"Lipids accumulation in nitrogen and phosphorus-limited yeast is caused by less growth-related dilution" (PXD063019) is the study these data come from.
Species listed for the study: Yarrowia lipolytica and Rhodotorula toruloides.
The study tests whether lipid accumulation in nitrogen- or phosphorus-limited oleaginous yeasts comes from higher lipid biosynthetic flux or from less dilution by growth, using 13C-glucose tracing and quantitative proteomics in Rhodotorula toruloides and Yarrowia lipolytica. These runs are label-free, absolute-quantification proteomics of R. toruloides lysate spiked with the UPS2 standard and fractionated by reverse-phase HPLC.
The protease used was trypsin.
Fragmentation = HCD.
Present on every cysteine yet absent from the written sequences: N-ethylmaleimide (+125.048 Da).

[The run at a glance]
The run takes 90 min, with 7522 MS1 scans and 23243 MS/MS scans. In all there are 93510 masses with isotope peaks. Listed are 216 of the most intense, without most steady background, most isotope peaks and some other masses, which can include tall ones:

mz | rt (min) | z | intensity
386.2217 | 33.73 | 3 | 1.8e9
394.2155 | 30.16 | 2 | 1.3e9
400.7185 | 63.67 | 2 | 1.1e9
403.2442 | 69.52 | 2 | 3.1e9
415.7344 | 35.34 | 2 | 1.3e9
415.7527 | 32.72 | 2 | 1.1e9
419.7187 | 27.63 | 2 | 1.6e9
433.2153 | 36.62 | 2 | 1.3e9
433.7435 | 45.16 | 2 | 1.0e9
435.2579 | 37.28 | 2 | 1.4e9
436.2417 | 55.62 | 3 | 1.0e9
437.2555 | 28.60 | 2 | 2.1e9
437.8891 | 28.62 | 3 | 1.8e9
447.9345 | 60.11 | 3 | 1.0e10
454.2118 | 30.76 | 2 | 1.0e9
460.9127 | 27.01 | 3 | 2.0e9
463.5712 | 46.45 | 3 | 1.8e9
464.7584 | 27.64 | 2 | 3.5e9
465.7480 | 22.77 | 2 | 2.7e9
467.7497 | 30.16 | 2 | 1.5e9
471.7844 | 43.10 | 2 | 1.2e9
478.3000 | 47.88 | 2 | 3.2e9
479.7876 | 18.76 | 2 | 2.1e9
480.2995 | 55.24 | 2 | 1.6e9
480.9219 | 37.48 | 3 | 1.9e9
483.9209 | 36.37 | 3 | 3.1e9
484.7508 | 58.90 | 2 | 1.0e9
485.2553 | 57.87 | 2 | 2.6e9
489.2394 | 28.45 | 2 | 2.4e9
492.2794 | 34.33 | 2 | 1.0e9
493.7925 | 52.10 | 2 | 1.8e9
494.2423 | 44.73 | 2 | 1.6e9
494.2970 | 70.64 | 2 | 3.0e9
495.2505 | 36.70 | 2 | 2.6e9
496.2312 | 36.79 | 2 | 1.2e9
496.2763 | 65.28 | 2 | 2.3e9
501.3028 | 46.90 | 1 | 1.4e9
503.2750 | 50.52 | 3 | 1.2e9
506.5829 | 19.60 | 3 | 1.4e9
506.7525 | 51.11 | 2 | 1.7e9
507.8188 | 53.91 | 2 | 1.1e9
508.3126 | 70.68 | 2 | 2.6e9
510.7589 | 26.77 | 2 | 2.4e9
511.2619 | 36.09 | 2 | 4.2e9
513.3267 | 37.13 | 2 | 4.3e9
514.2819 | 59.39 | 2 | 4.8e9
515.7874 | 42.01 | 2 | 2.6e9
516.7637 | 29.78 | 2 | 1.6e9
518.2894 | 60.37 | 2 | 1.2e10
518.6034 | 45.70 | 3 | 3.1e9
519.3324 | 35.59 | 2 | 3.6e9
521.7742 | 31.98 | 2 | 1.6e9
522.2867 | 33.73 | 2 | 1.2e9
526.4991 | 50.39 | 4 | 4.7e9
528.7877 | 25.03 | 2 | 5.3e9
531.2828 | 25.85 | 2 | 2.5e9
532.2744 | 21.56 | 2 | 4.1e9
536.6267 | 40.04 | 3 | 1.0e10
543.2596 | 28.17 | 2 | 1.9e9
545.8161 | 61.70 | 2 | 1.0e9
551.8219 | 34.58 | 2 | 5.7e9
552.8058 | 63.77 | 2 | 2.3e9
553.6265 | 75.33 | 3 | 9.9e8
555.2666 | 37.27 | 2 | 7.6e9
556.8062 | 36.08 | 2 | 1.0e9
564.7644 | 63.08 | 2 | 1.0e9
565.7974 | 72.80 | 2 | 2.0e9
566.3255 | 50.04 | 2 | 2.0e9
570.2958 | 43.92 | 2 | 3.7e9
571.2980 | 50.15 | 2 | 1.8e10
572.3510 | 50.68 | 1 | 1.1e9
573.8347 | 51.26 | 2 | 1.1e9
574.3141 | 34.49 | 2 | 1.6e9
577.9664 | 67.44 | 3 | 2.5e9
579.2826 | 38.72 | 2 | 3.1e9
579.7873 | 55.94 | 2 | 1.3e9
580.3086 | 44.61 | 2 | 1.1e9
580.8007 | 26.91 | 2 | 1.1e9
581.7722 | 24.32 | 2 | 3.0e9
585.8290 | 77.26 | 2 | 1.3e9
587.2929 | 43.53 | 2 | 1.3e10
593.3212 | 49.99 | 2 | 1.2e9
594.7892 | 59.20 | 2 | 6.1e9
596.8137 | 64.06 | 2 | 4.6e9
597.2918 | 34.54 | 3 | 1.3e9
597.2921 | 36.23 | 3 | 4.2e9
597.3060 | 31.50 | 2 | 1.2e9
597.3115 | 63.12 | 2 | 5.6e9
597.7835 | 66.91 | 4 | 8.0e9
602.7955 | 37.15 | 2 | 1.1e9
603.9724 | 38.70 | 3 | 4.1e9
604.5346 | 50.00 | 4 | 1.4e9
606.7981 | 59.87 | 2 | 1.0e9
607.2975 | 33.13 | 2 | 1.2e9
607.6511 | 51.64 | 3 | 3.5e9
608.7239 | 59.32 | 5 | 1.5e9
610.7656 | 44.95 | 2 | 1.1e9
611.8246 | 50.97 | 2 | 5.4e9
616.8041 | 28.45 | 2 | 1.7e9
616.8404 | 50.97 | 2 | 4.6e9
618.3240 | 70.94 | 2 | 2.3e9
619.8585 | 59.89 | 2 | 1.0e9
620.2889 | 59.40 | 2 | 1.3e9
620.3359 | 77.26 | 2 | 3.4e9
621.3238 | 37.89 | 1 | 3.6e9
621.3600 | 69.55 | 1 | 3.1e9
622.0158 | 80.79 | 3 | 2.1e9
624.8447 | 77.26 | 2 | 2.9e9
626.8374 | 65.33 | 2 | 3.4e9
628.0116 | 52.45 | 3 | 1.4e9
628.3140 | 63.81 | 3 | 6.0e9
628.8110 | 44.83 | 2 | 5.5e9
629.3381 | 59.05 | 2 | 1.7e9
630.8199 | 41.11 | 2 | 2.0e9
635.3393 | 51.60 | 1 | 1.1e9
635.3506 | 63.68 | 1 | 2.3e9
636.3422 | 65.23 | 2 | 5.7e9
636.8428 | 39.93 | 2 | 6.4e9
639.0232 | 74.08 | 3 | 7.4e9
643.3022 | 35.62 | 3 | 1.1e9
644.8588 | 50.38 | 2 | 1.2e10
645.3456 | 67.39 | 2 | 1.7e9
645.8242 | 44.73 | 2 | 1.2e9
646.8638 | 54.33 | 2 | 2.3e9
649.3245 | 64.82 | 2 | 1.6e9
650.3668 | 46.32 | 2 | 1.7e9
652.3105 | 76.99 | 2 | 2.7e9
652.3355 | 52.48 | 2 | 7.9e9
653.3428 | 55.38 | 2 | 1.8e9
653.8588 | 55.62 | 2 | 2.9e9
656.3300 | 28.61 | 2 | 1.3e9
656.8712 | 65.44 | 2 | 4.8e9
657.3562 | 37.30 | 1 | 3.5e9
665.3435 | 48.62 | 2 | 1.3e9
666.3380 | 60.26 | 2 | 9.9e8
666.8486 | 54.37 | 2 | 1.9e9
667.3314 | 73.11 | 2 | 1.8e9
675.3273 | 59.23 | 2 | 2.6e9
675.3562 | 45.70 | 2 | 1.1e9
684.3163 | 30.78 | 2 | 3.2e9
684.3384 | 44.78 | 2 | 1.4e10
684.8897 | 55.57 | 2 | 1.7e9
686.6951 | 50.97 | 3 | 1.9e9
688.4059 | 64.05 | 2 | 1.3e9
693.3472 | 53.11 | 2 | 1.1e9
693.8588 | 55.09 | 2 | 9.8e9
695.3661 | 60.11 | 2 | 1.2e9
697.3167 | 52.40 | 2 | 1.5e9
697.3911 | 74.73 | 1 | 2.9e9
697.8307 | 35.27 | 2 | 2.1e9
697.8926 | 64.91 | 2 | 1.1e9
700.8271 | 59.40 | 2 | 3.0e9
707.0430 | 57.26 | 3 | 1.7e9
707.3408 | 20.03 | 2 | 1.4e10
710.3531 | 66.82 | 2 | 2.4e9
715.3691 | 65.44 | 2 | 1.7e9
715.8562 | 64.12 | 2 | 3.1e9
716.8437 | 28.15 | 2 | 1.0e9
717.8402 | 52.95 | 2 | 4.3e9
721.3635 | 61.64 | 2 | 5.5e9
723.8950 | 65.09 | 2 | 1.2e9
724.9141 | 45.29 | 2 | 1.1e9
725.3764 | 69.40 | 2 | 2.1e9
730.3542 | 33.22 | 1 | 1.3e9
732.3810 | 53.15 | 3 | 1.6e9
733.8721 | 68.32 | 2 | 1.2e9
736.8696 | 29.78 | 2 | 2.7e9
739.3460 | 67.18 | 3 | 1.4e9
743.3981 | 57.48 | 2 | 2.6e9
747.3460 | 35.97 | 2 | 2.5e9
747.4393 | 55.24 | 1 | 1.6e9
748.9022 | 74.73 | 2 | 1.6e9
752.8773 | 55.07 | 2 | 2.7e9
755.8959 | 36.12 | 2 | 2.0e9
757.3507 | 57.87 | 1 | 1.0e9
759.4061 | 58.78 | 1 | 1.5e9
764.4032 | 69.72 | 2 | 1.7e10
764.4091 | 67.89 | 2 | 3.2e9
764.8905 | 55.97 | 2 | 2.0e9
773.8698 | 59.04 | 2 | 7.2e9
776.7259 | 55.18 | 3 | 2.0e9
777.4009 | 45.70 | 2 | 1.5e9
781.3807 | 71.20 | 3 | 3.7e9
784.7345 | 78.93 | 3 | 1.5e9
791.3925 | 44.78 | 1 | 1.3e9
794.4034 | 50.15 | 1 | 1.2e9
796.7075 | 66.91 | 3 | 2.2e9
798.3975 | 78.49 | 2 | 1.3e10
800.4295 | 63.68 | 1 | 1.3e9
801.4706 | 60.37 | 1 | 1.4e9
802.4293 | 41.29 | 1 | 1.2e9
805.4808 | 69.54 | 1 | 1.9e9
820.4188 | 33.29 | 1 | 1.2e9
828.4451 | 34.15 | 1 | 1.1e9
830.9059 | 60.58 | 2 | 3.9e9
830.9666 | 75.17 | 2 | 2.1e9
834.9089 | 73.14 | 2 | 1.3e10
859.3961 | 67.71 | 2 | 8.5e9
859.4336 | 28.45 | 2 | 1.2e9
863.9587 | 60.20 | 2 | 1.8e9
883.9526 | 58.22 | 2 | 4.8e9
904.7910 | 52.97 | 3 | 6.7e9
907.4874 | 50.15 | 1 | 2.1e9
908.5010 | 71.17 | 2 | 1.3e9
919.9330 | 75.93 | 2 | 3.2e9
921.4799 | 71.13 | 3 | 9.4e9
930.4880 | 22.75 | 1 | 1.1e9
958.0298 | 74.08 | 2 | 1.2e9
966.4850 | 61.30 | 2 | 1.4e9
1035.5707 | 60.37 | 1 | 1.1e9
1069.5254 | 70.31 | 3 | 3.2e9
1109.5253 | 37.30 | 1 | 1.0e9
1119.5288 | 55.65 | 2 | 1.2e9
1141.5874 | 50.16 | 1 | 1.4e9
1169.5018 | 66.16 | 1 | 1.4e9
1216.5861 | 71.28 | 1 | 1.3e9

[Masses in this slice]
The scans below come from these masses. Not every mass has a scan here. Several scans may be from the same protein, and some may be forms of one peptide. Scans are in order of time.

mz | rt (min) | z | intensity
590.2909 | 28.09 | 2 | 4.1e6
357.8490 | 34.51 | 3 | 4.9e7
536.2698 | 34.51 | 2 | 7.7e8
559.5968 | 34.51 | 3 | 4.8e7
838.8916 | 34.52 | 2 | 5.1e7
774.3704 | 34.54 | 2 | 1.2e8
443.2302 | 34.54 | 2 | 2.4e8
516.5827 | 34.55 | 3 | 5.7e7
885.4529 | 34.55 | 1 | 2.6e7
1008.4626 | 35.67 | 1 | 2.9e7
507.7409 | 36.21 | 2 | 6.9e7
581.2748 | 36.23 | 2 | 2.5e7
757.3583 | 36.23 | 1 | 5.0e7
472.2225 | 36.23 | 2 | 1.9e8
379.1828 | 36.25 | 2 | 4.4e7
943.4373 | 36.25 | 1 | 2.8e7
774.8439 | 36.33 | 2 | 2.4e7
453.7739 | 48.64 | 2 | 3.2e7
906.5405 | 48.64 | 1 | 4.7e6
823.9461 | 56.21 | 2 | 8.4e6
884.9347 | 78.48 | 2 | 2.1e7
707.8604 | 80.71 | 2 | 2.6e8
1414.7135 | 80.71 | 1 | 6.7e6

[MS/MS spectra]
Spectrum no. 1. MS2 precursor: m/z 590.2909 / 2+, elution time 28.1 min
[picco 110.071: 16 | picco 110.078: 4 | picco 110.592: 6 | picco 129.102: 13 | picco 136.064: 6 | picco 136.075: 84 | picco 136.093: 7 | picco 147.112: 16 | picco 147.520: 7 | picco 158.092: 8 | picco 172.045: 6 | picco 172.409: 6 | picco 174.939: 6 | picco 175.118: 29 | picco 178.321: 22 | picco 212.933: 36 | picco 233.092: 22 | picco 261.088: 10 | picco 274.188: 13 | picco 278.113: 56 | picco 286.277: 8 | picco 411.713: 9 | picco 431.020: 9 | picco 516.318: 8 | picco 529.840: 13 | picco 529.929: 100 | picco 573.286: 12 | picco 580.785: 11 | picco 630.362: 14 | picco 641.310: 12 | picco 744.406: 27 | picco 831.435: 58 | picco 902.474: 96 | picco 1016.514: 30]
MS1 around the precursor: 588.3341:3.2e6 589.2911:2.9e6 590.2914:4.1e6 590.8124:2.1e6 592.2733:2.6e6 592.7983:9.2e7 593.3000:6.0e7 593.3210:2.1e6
ID: YNASNNELVR
Probability: 0.99
Peak labels:
imm(Y) 136.075
y1-NH3 158.092
y1 175.118
b2-NH3 261.088
y2 274.188
b2 278.113
y4 516.318
y5 630.362
y6 744.406
y7 831.435
y8 902.474
y9 1016.514

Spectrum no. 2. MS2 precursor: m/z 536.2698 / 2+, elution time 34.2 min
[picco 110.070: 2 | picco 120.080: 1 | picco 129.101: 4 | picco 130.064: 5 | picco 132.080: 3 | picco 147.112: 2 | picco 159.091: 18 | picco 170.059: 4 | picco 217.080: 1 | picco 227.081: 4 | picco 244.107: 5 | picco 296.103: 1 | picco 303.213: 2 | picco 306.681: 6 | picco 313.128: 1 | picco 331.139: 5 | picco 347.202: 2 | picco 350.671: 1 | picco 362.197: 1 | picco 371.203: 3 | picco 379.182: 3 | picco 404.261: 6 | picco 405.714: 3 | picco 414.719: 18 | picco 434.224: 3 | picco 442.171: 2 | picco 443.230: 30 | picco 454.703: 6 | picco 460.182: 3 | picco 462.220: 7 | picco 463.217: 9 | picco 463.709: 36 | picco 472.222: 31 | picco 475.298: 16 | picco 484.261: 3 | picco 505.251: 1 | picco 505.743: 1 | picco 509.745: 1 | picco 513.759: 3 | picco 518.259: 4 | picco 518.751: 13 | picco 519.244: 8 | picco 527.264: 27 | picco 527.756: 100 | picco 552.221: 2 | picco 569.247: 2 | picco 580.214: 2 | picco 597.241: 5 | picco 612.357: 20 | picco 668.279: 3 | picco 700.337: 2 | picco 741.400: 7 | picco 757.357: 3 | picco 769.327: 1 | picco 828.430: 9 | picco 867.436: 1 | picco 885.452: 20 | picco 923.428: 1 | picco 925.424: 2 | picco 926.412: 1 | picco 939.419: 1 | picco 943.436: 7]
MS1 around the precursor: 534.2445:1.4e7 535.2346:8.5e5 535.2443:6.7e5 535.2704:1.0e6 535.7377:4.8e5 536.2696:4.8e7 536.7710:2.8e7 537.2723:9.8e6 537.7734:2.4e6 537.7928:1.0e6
ID: WGSEHATRK
Probability: 0.99
Peak labels:
imm(H) 110.070
y1-H2O 129.101
y1 147.112
imm(W) 159.091
internal SE 217.080
b2 244.107
y2 303.213
y5^2+ 306.681
b3-H2O 313.128
b3 331.139
y6-H2O^2+ 362.197
y6^2+ 371.203
y3 404.261
y7-H2O^2+ 405.714
y7^2+ 414.719
y8-H2O^2+ 434.224
b4-H2O 442.171
y8^2+ 443.230
b8-NH3^2+ 454.703
b4 460.182
b8^2+ 463.217
y4 475.298
p-H2O^2+ 527.264
p-NH3^2+ 527.756
a5 569.247
b5 597.241
y5 612.357
b6 668.279
y6 741.400
b7 769.327
y7 828.430
y8-H2O 867.436
y8 885.452
b8 925.424

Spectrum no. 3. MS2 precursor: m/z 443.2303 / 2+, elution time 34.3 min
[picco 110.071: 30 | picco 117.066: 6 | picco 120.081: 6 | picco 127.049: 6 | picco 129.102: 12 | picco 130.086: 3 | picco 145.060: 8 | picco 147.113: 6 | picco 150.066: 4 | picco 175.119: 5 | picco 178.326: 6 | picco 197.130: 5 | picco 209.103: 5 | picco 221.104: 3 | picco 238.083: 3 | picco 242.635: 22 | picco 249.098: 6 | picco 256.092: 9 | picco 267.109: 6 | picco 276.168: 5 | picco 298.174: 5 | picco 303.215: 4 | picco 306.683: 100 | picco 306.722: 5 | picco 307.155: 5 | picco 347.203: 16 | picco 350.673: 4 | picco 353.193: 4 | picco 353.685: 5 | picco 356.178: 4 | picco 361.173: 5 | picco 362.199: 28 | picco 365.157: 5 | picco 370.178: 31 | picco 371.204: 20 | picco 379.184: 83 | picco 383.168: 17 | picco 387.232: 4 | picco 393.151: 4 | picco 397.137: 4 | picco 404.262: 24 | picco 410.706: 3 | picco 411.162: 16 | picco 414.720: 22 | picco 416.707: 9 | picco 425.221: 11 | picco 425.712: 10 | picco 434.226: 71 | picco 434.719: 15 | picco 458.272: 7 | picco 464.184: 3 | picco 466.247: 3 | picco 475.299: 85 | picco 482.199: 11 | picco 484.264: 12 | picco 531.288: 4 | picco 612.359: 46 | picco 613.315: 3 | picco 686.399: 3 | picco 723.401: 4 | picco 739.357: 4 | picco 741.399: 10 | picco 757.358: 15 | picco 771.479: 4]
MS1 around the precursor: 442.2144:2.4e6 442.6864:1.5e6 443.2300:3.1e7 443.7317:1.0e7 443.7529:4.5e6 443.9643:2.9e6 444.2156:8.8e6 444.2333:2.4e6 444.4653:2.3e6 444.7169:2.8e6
Against scan 2, this peptide measures about 186.08 Da lighter. The two peak together, so the shorter may have broken off the longer in the ion source. Shared peaks include scan 2's y2, y3, y4, y5, y5^2+, y6, y6^2+ and y7^2+. Moved by the same mass, divided by the ion's charge: that scan's b3 to 145.060 (b2 here), b5 to 411.162 (b4 here), b6 to 482.199 (b5 here), b8^2+ to 370.178 (b7^2+ here).
ID: GSEHATRK
Probability: 0.99
Peak labels:
imm(H) 110.071
a2 117.066
b2-H2O 127.049
y1-H2O 129.102
y1-NH3 130.086
b2 145.060
y1 147.113
internal HA 209.103
internal EH-H2O 249.098
b3-H2O 256.092
internal EH 267.109
y2 303.215
y5^2+ 306.683
b7-H2O^2+ 361.173
y6-H2O^2+ 362.199
b7^2+ 370.178
y6^2+ 371.204
a4 383.168
y3-NH3 387.232
b4-H2O 393.151
y3 404.262
b4 411.162
y7^2+ 414.720
p-H2O^2+ 434.226
p-NH3^2+ 434.719
y4-NH3 458.272
b5-H2O 464.184
y4 475.299
b5 482.199
y5 612.359
y6 741.399

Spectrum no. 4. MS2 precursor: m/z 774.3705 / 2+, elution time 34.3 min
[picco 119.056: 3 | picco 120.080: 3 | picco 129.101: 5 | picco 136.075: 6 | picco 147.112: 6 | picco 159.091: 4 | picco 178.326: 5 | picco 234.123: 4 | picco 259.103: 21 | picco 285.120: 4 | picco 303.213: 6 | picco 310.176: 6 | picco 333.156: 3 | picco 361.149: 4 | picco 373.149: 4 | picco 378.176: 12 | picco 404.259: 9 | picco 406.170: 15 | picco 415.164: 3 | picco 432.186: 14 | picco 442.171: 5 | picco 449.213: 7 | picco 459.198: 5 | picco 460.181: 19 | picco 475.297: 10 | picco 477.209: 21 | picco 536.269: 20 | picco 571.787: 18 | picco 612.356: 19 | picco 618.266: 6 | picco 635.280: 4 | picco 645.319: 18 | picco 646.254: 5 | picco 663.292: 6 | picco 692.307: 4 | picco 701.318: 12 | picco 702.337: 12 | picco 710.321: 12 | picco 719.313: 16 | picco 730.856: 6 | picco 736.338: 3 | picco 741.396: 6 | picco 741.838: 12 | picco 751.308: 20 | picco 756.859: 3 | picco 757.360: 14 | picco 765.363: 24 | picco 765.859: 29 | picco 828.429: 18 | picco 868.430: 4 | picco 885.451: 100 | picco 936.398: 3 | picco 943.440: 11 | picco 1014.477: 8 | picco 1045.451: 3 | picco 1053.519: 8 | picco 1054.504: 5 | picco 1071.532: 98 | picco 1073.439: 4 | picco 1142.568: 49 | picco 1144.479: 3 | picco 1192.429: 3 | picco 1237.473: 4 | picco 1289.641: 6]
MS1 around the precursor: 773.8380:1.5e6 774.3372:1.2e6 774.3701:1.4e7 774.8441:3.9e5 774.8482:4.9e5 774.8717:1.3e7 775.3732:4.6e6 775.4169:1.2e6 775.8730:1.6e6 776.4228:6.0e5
Relative to scan 2, the neutral mass is about 476.20 Da heavier. The two peak together, so the shorter may have broken off the longer in the ion source. Shared peaks include scan 2's y1, y2, y3, y4, y5, y6, y7 and y8. Shifted by that mass, divided by the ion's charge: that scan's b5 to 1073.439 (b10 here), b6 to 1144.479 (b11 here), b8^2+ to 701.318 (b13^2+ here).
ID: SGNFAWGSEHATRK
Probability: 0.99
Peak labels:
imm(F) 120.080
y1-H2O 129.101
y1 147.112
imm(W) 159.091
b3 259.103
y2 303.213
internal NFA 333.156
a4 378.176
y3 404.259
b4 406.170
a5 449.213
b5-H2O 459.198
b5-NH3 460.181
y4 475.297
b5 477.209
y9^2+ 536.269
y10^2+ 571.787
y5 612.356
y11^2+ 645.319
b6-NH3 646.254
b6 663.292
b13-H2O^2+ 692.307
b13^2+ 701.318
y12^2+ 702.337
y13^2+ 730.856
y6 741.396
p-H2O^2+ 765.363
p-NH3^2+ 765.859
y7 828.429
y8-NH3 868.430
y8 885.451
a10 1045.451
y9-H2O 1053.519
y9-NH3 1054.504
y9 1071.532
b10 1073.439
y10 1142.568
b11 1144.479
y11 1289.641

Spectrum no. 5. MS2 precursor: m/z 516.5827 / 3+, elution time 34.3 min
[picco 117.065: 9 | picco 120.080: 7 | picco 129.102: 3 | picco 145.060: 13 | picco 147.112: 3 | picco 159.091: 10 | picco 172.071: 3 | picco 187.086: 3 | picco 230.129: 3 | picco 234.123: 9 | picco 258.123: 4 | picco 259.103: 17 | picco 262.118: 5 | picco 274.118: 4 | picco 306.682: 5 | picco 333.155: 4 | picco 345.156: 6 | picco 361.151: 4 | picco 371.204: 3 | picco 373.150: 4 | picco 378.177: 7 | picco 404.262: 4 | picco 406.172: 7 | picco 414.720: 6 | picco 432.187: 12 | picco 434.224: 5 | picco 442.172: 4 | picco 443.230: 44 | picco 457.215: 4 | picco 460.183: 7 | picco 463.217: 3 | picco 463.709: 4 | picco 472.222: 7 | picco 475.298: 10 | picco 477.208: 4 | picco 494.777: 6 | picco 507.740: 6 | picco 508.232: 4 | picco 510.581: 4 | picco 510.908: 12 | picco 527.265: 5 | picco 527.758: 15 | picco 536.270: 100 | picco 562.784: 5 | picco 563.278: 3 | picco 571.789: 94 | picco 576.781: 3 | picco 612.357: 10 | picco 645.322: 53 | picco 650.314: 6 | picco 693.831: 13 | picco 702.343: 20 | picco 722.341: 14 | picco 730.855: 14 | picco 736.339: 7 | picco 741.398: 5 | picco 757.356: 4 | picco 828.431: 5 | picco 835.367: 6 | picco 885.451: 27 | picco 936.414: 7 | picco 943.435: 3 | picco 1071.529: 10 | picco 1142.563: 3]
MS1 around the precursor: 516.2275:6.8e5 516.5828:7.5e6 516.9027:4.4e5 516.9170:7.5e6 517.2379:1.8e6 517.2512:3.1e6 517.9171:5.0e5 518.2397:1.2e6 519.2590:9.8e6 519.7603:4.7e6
The same neutral mass as scan 4, in a different charge state and at about the same time. The peaks in common include that scan's y8, y9, y9^2+, y10, y10^2+, y11^2+, y12^2+ and y13^2+.
ID: SGNFAWGSEHATRK
Probability: 0.99
Peak labels:
a2 117.065
imm(F) 120.080
y1-H2O 129.102
b2 145.060
y1 147.112
imm(W) 159.091
internal GN 172.071
internal AW-CO 230.129
internal NF-CO 234.123
internal AW 258.123
b3 259.103
internal NF 262.118
y5^2+ 306.682
internal NFA 333.155
y6^2+ 371.204
a4 378.177
y3 404.262
b4 406.172
y7^2+ 414.720
y8-H2O^2+ 434.224
y8^2+ 443.230
b5-NH3 460.183
y4 475.298
b5 477.208
p-H2O^3+ 510.581
p-NH3^3+ 510.908
y9-H2O^2+ 527.265
y9-NH3^2+ 527.758
y9^2+ 536.270
y10-H2O^2+ 562.784
y10-NH3^2+ 563.278
y10^2+ 571.789
y5 612.357
y11^2+ 645.322
y12-NH3^2+ 693.831
y12^2+ 702.343
y13-NH3^2+ 722.341
y13^2+ 730.855
y6 741.398
y7 828.431
y8 885.451
y9 1071.529
y10 1142.563

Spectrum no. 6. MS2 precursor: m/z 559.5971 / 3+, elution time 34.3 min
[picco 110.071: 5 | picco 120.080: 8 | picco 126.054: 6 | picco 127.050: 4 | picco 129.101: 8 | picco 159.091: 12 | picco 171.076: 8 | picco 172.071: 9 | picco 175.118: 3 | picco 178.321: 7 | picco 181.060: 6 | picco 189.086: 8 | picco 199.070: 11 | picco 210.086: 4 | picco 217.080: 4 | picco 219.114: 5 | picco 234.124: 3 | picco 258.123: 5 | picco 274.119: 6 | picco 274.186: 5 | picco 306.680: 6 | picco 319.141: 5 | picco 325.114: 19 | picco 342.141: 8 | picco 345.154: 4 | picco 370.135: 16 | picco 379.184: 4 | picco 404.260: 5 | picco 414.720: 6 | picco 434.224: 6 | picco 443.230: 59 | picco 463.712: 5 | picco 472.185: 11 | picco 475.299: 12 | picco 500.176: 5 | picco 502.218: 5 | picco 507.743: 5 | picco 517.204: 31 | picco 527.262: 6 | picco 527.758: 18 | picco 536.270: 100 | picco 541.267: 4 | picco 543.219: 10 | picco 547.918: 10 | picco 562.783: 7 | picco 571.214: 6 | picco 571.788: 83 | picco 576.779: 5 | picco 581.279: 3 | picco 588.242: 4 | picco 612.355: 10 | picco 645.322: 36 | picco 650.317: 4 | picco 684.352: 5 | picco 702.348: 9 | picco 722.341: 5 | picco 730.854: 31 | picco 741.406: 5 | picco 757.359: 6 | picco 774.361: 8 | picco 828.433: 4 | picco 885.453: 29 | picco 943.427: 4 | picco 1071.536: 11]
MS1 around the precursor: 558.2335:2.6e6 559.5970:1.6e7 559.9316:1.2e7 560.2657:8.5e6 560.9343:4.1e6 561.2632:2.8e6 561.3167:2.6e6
Compared with scan 4, the neutral mass is about 129.04 Da heavier. The two peak together, so the shorter may have broken off the longer in the ion source. Recurring here: that scan's y7, y8, y9, y9^2+, y10^2+, y11^2+, y12^2+ and y13^2+.
ID: ESGNFAWGSEHATRK
Probability: 0.99
Peak labels:
imm(H) 110.071
imm(F) 120.080
y1-H2O 129.101
imm(W) 159.091
internal GN 172.071
a2 189.086
b2-H2O 199.070
b2 217.080
internal FA 219.114
internal AW 258.123
y5^2+ 306.680
internal GNF 319.141
b4-H2O 370.135
y3 404.260
y7^2+ 414.720
y8-H2O^2+ 434.224
y8^2+ 443.230
y4 475.299
b5-H2O 517.204
y9-H2O^2+ 527.262
y9-NH3^2+ 527.758
y9^2+ 536.270
y10-H2O^2+ 562.783
y10^2+ 571.788
b6-H2O 588.242
y5 612.355
y11^2+ 645.322
y12^2+ 702.348
y13-NH3^2+ 722.341
y13^2+ 730.854
y6 741.406
y14^2+ 774.361
y7 828.433
y8 885.453
y9 1071.536

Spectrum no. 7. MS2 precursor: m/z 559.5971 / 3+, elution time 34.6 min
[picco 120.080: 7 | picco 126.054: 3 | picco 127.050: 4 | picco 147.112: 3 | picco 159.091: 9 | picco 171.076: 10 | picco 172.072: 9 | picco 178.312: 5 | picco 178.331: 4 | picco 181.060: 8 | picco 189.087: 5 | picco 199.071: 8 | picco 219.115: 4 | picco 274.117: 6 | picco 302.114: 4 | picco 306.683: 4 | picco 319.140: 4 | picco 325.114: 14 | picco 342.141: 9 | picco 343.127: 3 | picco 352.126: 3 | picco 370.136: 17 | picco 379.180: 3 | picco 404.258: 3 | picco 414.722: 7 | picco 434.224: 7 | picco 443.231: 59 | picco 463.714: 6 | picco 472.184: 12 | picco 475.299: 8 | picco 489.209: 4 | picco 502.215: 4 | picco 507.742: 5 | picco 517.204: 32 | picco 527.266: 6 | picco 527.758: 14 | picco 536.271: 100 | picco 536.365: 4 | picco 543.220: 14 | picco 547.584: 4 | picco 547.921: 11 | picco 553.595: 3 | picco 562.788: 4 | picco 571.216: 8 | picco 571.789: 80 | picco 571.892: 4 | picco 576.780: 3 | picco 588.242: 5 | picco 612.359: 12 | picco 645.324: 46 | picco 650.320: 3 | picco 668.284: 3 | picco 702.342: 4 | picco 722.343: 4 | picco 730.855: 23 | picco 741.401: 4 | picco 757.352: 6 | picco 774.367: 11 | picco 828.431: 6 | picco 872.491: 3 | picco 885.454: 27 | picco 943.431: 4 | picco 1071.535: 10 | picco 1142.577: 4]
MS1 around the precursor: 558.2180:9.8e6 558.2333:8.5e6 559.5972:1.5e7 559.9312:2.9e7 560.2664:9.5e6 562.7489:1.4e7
The same precursor as scan 6 and at about the same time. Recurring here: that scan's y8^2+, y9, y9^2+, y10^2+, y11^2+, y12^2+, y13^2+ and y14^2+.
ID: ESGNFAWGSEHATRK
Probability: 0.99
Peak labels:
imm(F) 120.080
y1 147.112
imm(W) 159.091
internal GN 172.072
a2 189.087
b2-H2O 199.071
internal FA 219.115
y5^2+ 306.683
internal GNF 319.140
b4-H2O 370.136
y3 404.258
y7^2+ 414.722
y8-H2O^2+ 434.224
y8^2+ 443.231
y4 475.299
b5-H2O 517.204
y9-H2O^2+ 527.266
y9-NH3^2+ 527.758
y9^2+ 536.271
p-H2O^3+ 553.595
y10-H2O^2+ 562.788
y10^2+ 571.789
b6-H2O 588.242
y5 612.359
y11^2+ 645.324
y12^2+ 702.342
y13-NH3^2+ 722.343
y13^2+ 730.855
y6 741.401
y14^2+ 774.367
y7 828.431
y8 885.454
y9 1071.535
y10 1142.577

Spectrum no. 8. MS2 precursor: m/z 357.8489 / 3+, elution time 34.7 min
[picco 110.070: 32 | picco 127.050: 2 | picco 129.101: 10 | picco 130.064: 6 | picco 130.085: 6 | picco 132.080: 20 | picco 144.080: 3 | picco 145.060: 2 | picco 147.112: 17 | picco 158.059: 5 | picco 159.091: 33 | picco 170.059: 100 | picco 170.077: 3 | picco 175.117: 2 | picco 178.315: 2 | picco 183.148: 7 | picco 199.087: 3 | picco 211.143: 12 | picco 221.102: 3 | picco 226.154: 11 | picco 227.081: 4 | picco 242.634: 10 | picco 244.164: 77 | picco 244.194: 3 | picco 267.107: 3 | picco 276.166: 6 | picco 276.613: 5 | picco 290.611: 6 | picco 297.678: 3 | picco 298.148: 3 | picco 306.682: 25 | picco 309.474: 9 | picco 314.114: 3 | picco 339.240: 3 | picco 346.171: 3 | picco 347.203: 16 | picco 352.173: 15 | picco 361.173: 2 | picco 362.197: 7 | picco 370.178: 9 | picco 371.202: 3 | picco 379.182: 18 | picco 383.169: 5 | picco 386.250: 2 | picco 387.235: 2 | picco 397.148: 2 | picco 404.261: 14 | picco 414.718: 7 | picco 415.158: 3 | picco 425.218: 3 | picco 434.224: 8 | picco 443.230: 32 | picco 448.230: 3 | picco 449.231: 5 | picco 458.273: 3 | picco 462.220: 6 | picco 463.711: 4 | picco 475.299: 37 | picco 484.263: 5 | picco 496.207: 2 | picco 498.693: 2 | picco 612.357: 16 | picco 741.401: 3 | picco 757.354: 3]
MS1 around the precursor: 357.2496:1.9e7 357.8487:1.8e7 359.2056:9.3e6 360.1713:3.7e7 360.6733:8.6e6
The same neutral mass as scan 2, at another charge and at about the same time. Shared peaks include scan 2's y3, y4, y5, y5^2+, y6, y6^2+, y7^2+ and y8^2+.
ID: WGSEHATRK
Probability: 0.99
Peak labels:
imm(H) 110.070
y1-H2O 129.101
y1-NH3 130.085
y1 147.112
imm(W) 159.091
y5-H2O^2+ 297.678
y5^2+ 306.682
p-NH3^3+ 352.173
y6-H2O^2+ 362.197
y6^2+ 371.202
y3-H2O 386.250
y3-NH3 387.235
y3 404.261
y7^2+ 414.718
y8-H2O^2+ 434.224
y8^2+ 443.230
y4-NH3 458.273
y4 475.299
y5 612.357
y6 741.401

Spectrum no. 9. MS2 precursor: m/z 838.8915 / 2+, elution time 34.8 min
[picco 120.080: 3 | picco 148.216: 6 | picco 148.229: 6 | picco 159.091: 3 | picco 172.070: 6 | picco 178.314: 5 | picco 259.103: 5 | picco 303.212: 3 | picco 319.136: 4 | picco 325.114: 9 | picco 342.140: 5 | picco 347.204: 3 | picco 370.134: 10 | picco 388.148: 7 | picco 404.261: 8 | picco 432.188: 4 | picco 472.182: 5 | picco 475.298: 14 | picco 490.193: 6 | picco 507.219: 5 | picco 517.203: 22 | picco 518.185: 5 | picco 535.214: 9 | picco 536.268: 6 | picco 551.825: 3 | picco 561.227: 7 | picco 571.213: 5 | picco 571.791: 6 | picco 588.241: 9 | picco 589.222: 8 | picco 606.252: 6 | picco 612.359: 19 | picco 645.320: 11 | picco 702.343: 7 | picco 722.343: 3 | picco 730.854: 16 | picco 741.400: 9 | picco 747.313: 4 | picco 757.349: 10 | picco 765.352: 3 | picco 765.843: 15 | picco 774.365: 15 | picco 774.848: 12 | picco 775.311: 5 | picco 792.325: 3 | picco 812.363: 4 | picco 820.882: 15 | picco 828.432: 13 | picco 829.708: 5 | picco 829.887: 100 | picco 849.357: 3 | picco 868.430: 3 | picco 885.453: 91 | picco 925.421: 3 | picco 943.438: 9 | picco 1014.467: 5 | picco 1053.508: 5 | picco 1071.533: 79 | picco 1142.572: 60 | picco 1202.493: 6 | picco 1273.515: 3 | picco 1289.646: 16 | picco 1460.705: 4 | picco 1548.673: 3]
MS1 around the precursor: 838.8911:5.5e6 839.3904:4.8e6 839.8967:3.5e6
The same neutral mass as scan 6, in a different charge state and at about the same time. Recurring here: that scan's y8, y9, y9^2+, y10^2+, y11^2+, y12^2+, y13^2+ and y14^2+.
ID: ESGNFAWGSEHATRK
Probability: 0.99
Peak labels:
imm(F) 120.080
imm(W) 159.091
internal GN 172.070
internal SGN 259.103
y2 303.212
b4-H2O 370.134
b4 388.148
y3 404.261
y4 475.298
a5 507.219
b5-H2O 517.203
b5-NH3 518.185
b5 535.214
y9^2+ 536.268
y10^2+ 571.791
b6-H2O 588.241
b6-NH3 589.222
b6 606.252
y5 612.359
y11^2+ 645.320
y12^2+ 702.343
y13-NH3^2+ 722.343
y13^2+ 730.854
y6 741.400
b14^2+ 765.843
y14^2+ 774.365
b7-NH3 775.311
b7 792.325
y7 828.432
p-H2O^2+ 829.887
b8 849.357
y8-NH3 868.430
y8 885.453
y9-H2O 1053.508
y9 1071.533
y10 1142.572
b11 1202.493
b12 1273.515
y11 1289.646
y13 1460.705

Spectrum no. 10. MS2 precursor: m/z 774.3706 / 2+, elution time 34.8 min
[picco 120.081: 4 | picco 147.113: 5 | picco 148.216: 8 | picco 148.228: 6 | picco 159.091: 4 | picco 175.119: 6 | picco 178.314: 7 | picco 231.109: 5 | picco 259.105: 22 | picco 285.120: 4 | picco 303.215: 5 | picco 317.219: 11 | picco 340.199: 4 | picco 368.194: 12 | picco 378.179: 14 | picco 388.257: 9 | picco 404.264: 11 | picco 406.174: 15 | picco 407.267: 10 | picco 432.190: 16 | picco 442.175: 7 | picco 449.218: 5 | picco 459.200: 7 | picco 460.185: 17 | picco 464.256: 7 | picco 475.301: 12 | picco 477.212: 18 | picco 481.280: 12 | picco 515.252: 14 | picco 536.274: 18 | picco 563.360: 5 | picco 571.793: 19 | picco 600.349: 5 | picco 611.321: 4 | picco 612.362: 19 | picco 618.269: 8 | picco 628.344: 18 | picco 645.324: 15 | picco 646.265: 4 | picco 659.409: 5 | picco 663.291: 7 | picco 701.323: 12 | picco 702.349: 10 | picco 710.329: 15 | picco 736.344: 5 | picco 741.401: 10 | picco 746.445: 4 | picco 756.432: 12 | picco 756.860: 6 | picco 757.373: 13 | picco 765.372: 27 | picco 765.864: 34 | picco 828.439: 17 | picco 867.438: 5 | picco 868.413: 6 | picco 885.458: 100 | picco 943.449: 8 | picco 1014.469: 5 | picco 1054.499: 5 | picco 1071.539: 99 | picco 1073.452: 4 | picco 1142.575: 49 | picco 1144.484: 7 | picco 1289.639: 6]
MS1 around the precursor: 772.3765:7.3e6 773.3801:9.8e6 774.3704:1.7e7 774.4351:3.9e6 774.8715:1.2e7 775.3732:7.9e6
Same precursor as scan 4. Shared peaks include that scan's y8, y9, y9^2+, y10, y10^2+, y11, y11^2+ and y12^2+.
ID: SGNFAWGSEHATRK
Probability: 0.99
Peak labels:
imm(F) 120.081
y1 147.113
imm(W) 159.091
a3 231.109
b3 259.105
y2 303.215
a4 378.179
y3 404.264
b4 406.174
a5 449.218
b5-H2O 459.200
b5-NH3 460.185
y4 475.301
b5 477.212
y9^2+ 536.274
y10^2+ 571.793
y5 612.362
y11^2+ 645.324
b6-NH3 646.265
b6 663.291
b13^2+ 701.323
y12^2+ 702.349
y6 741.401
p-H2O^2+ 765.372
p-NH3^2+ 765.864
y7 828.439
y8-H2O 867.438
y8 885.458
y9-NH3 1054.499
y9 1071.539
b10 1073.452
y10 1142.575
b11 1144.484
y11 1289.639

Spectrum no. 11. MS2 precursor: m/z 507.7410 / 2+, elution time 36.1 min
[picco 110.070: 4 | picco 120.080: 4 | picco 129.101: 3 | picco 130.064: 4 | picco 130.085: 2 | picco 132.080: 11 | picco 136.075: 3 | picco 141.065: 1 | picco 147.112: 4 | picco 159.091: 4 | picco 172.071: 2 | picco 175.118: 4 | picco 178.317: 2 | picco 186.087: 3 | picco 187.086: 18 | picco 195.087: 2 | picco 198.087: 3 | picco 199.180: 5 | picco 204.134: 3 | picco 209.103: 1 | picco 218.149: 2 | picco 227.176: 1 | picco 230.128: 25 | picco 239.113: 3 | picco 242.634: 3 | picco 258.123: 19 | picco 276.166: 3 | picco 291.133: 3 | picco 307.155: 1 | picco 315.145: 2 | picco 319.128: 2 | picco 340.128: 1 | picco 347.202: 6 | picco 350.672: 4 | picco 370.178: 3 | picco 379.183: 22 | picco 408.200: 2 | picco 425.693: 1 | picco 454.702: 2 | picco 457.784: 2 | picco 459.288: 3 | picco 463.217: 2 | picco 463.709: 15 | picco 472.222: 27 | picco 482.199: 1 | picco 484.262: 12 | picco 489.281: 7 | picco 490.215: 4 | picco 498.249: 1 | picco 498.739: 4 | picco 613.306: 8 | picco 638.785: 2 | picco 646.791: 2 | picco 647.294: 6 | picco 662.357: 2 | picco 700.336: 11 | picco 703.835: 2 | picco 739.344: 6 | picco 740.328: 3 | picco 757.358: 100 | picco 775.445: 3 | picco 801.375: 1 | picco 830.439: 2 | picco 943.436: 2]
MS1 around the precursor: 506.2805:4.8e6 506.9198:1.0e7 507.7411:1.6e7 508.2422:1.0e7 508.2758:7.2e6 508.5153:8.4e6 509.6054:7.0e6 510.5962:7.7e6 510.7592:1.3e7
ID: AWGSEHATR
Probability: 0.99
Peak labels:
imm(H) 110.070
imm(W) 159.091
y1 175.118
internal HA 209.103
a2 230.128
y4^2+ 242.634
b2 258.123
y2 276.166
y5^2+ 307.155
b3 315.145
y3 347.202
y6^2+ 350.672
y7-H2O^2+ 370.178
y7^2+ 379.183
y8-H2O^2+ 463.217
y8-NH3^2+ 463.709
y8^2+ 472.222
y4 484.262
p-H2O^2+ 498.739
y5 613.306
y6 700.336
y7-H2O 739.344
y7-NH3 740.328
y7 757.358
y8 943.436

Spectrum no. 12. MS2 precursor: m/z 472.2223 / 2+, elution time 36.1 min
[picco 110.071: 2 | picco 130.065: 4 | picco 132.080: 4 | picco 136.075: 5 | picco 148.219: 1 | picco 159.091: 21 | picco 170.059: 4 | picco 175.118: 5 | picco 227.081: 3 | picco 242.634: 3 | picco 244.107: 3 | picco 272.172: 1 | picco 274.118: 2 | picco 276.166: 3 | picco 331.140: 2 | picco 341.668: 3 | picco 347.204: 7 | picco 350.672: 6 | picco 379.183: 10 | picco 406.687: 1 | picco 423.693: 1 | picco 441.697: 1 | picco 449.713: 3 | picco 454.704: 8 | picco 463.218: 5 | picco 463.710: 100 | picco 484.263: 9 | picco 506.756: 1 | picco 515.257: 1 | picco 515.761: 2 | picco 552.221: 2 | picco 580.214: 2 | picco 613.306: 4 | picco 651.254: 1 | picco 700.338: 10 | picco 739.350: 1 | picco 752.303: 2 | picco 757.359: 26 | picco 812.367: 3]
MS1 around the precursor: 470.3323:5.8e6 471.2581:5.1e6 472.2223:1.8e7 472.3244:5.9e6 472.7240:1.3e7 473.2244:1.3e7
Against scan 11, the neutral mass is about 71.04 Da lighter. The two peak together, so the shorter may have broken off the longer in the ion source. Shared peaks include that scan's y3, y4, y4^2+, y5, y6, y6^2+, y7 and y7^2+. Moved by the same mass: scan 11's b3 to 244.107 (b2 here).
ID: WGSEHATR
Probability: 0.99
Peak labels:
imm(H) 110.071
imm(W) 159.091
y1 175.118
y4^2+ 242.634
b2 244.107
y2 276.166
b3 331.140
y6-H2O^2+ 341.668
y3 347.204
y6^2+ 350.672
y7^2+ 379.183
p-H2O^2+ 463.218
p-NH3^2+ 463.710
y4 484.263
y5 613.306
y6 700.338
y7-H2O 739.350
y7 757.359

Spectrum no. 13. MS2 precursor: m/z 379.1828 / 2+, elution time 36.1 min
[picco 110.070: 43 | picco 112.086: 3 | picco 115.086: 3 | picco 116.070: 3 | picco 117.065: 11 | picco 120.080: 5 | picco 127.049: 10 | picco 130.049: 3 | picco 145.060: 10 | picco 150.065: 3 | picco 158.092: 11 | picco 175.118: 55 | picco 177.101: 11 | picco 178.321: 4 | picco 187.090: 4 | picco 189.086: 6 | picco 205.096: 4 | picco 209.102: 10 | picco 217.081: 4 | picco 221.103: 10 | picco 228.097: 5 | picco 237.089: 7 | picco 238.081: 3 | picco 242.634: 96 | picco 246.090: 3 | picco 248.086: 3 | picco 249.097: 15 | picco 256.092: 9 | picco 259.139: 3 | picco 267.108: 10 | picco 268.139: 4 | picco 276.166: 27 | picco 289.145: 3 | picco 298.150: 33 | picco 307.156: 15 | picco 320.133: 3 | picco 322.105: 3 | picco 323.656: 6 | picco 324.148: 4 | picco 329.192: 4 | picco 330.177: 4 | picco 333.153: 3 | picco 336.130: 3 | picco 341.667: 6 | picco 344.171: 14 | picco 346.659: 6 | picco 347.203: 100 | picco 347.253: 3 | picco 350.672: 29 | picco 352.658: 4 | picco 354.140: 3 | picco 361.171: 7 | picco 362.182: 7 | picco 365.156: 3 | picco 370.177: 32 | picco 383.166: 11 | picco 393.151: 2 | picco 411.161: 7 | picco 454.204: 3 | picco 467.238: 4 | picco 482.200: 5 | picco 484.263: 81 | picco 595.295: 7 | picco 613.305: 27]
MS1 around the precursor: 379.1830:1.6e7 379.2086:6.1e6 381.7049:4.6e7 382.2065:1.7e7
Relative to scan 3, this peptide measures about 128.10 Da lighter. Shared peaks include that scan's b2, b4 and b5. Shifted by that mass, divided by the ion's charge: scan 3's y2 to 175.118 (y1 here), y3 to 276.166 (y2 here), y4 to 347.203 (y3 here), y5 to 484.263 (y4 here), y5^2+ to 242.634 (y4^2+ here).
ID: GSEHATR
Probability: 0.99
Peak labels:
imm(H) 110.070
imm(R-NH3) 112.086
a2 117.065
b2-H2O 127.049
b2 145.060
y1-NH3 158.092
y1 175.118
internal SE-CO 189.086
internal HA 209.102
internal SE 217.081
y4^2+ 242.634
internal EH-H2O 249.097
b3-H2O 256.092
y2-NH3 259.139
internal EH 267.108
y2 276.166
y5-H2O^2+ 298.150
y5^2+ 307.156
y3-H2O 329.192
y3-NH3 330.177
internal SEH-H2O 336.130
y6-H2O^2+ 341.667
y3 347.203
y6^2+ 350.672
internal SEH 354.140
p-H2O^2+ 370.177
a4 383.166
b4-H2O 393.151
b4 411.161
a5 454.204
y4-NH3 467.238
b5 482.200
y4 484.263
y5-H2O 595.295
y5 613.305

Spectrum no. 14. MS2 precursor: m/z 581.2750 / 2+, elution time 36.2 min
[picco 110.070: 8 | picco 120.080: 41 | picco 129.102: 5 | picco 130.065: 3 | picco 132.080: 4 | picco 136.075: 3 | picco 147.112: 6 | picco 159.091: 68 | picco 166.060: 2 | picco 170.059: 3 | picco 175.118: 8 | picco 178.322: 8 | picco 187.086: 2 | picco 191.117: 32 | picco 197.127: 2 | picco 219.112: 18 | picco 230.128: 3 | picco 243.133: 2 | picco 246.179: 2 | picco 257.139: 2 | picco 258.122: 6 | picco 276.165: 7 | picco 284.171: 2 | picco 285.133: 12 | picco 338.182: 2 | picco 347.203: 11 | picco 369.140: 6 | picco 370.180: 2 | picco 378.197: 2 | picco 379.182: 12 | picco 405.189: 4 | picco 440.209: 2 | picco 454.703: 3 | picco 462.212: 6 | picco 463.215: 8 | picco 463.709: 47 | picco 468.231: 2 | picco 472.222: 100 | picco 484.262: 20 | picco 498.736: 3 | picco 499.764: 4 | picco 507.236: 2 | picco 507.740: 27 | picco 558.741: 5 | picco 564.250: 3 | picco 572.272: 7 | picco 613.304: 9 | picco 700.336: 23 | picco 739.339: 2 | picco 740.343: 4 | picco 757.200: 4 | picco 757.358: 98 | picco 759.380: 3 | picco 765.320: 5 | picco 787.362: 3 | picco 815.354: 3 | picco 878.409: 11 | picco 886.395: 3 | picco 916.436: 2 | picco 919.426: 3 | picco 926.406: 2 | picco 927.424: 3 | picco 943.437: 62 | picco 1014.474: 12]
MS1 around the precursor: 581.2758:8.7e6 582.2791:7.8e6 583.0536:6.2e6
Relative to scan 11, this peptide measures about 147.07 Da heavier. The two peak together, so the shorter may have broken off the longer in the ion source. The peaks in common include scan 11's y3, y4, y5, y6, y7, y7^2+, y8 and y8^2+. Moved by the same mass: that scan's b2 to 405.189 (b3 here), b3 to 462.212 (b4 here).
ID: FAWGSEHATR
Probability: 0.99
Peak labels:
imm(H) 110.070
imm(F) 120.080
imm(W) 159.091
y1 175.118
a2 191.117
b2 219.112
internal AW-CO 230.128
internal AW 258.122
y2 276.165
y3 347.203
y7-H2O^2+ 370.180
y7^2+ 379.182
b3 405.189
b4 462.212
y8-H2O^2+ 463.215
y8-NH3^2+ 463.709
y8^2+ 472.222
y4 484.262
y9-H2O^2+ 498.736
y9^2+ 507.740
p-H2O^2+ 572.272
y5 613.304
y6 700.336
y7 757.358
y8-NH3 926.406
y8 943.437
y9 1014.474

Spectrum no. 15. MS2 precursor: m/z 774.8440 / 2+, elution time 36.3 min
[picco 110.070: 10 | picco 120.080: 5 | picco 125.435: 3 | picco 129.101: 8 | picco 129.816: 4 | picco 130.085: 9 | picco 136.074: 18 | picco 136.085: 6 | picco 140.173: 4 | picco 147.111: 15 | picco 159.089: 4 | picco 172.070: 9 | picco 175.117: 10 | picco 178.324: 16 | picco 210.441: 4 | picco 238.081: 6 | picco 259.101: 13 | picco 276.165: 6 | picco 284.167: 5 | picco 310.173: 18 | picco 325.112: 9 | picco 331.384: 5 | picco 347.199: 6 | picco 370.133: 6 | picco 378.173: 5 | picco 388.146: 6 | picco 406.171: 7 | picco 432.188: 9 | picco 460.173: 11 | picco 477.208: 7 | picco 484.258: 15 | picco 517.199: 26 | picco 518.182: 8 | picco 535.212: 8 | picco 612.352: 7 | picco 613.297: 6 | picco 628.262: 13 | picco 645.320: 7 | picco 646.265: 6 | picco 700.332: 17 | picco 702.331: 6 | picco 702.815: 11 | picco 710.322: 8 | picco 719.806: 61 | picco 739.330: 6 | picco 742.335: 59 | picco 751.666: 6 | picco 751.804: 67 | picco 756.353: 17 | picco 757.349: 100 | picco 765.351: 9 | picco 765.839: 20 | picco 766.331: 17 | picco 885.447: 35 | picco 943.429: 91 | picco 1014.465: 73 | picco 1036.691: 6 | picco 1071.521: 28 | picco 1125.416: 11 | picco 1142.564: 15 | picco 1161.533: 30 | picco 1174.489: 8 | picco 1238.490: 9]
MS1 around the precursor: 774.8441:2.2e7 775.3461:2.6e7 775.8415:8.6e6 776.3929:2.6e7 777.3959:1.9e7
Against scan 9, the neutral mass is about 128.09 Da lighter. Shared peaks include that scan's b4 and b5. Shifted by that mass: scan 9's y2 to 175.117 (y1 here), y3 to 276.165 (y2 here), y4 to 347.199 (y3 here), y5 to 484.258 (y4 here), y6 to 613.297 (y5 here).
ID: ESGNFAWGSEHATR
Probability: 0.99
Peak labels:
imm(H) 110.070
imm(F) 120.080
imm(W) 159.089
internal GN 172.070
y1 175.117
internal SGN 259.101
y2 276.165
y3 347.199
b4-H2O 370.133
b4 388.146
internal SGNF 406.171
y4 484.258
b5-H2O 517.199
b5-NH3 518.182
b5 535.212
y5 613.297
b12-H2O^2+ 628.262
y6 700.332
y13^2+ 710.322
y7-H2O 739.330
y7 757.349
p-H2O^2+ 765.839
p-NH3^2+ 766.331
y8 943.429
y9 1014.465
y10 1161.533

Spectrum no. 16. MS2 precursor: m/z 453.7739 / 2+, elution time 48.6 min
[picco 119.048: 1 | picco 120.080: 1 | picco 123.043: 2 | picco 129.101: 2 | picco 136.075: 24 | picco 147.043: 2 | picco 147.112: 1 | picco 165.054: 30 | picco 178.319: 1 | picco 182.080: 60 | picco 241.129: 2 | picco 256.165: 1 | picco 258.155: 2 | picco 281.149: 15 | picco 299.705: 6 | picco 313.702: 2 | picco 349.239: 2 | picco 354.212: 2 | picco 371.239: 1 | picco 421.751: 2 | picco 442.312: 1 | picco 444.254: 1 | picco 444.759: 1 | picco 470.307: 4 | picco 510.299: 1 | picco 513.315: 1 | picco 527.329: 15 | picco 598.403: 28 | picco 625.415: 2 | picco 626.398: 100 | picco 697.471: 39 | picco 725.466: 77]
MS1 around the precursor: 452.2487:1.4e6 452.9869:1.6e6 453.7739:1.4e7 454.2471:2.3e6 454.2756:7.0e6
ID: TRIVGVVY
Probability: 0.99
Peak labels:
imm(Y) 136.075
y1 182.080
b2-NH3 241.129
internal VGV 256.165
b2 258.155
y2 281.149
b6^2+ 313.702
b3-NH3 354.212
b3 371.239
a4 442.312
b4 470.307
b5-NH3 510.299
b5 527.329
a6 598.403
b6 626.398
a7 697.471
b7 725.466

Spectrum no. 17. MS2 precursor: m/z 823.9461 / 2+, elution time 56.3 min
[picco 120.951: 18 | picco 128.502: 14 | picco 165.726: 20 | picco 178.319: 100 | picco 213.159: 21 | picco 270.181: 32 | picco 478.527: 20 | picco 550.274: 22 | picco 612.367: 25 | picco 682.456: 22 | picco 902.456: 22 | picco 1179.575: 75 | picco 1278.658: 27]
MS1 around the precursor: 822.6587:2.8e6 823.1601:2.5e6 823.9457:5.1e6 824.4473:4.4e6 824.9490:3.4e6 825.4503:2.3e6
ID: IVGVVYNASNNELVR
Probability: 0.90
Peak labels:
b2 213.159
b3 270.181
y8 902.456
y10 1179.575
y11 1278.658

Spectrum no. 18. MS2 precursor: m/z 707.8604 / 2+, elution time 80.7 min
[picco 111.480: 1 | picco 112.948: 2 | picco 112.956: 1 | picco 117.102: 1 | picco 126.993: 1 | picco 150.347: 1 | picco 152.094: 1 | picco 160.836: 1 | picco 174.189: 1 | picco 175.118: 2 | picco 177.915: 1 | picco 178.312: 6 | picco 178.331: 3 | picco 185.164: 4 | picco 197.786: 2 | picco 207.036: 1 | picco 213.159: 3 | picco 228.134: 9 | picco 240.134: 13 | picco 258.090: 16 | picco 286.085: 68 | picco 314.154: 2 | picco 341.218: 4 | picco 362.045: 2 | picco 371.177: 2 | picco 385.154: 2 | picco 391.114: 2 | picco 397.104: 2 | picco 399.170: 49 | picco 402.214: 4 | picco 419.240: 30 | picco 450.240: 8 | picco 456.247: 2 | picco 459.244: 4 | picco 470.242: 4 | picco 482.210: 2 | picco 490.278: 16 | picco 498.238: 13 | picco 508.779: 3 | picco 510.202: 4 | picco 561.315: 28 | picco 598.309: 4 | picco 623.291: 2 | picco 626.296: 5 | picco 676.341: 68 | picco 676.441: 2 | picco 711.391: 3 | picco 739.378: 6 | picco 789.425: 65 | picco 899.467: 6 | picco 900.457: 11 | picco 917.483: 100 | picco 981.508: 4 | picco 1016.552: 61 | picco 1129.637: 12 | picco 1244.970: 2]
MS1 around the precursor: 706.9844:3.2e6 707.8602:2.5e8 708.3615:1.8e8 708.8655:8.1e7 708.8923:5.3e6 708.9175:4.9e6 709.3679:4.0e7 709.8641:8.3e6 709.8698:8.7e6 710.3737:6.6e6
ID: GCIVQIDAAPFR
Probability: 0.99
Peak labels:
y1 175.118
internal IV-CO 185.164
internal IV 213.159
internal VQ 228.134
internal AAP 240.134
a2 258.090
b2 286.085
internal IVQ 341.218
a3 371.177
b3 399.170
y3-NH3 402.214
y3 419.240
y8-H2O^2+ 450.240
internal VQID 456.247
y8^2+ 459.244
a4 470.242
y4 490.278
b4 498.238
y9^2+ 508.779
y5 561.315
b5 626.296
y6 676.341
a6 711.391
b6 739.378
y7 789.425
y8-H2O 899.467
y8-NH3 900.457
y8 917.483
y9 1016.552
y10 1129.637

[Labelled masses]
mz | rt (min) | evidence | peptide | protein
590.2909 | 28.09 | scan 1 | YNASNNELVR | 40S ribosomal protein S8 (A0A061BDN5)
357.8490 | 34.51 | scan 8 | WGSEHATRK | 40S ribosomal protein S8 (A0A061BDN5)
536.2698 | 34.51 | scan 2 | WGSEHATRK | 40S ribosomal protein S8 (A0A061BDN5)
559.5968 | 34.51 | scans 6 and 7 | ESGNFAWGSEHATRK | 40S ribosomal protein S8 (A0A061BDN5)
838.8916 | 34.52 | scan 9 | ESGNFAWGSEHATRK | 40S ribosomal protein S8 (A0A061BDN5)
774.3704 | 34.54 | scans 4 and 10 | SGNFAWGSEHATRK | 40S ribosomal protein S8 (A0A061BDN5)
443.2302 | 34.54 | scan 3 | GSEHATRK | 40S ribosomal protein S8 (A0A061BDN5)
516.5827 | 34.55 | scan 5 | SGNFAWGSEHATRK | 40S ribosomal protein S8 (A0A061BDN5)
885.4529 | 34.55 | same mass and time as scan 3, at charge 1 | GSEHATRK | 40S ribosomal protein S8 (A0A061BDN5)
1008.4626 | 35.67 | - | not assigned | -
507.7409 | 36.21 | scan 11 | AWGSEHATR | 40S ribosomal protein S8 (A0A061BDN5)
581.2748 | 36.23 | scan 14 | FAWGSEHATR | 40S ribosomal protein S8 (A0A061BDN5)
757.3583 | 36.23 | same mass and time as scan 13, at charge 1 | GSEHATR | 40S ribosomal protein S8 (A0A061BDN5)
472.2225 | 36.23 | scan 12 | WGSEHATR | 40S ribosomal protein S8 (A0A061BDN5)
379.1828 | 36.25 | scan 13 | GSEHATR | 40S ribosomal protein S8 (A0A061BDN5)
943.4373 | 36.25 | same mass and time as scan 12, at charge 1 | WGSEHATR | 40S ribosomal protein S8 (A0A061BDN5)
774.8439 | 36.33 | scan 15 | ESGNFAWGSEHATR | 40S ribosomal protein S8 (A0A061BDN5)
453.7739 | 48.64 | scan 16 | TRIVGVVY | 40S ribosomal protein S8 (A0A061BDN5)
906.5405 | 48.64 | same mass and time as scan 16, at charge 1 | TRIVGVVY | 40S ribosomal protein S8 (A0A061BDN5)
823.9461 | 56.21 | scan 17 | IVGVVYNASNNELVR | 40S ribosomal protein S8 (A0A061BDN5)
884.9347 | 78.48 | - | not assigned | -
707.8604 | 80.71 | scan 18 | GCIVQIDAAPFR | 40S ribosomal protein S8 (A0A061BDN5)
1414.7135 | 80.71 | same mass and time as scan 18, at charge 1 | GCIVQIDAAPFR | 40S ribosomal protein S8 (A0A061BDN5)

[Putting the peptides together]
- Scans 1, 2, 3, 4, 5, 6, 7, 8, 9, 10, 11, 12, 13, 14, 15, 16, 17 and 18: 13 peptides of 40S ribosomal protein S8 (RHTO0S_10e04632g, A0A061BDN5). These scans cover residues 61-92 and 99-110 of its 212 residues.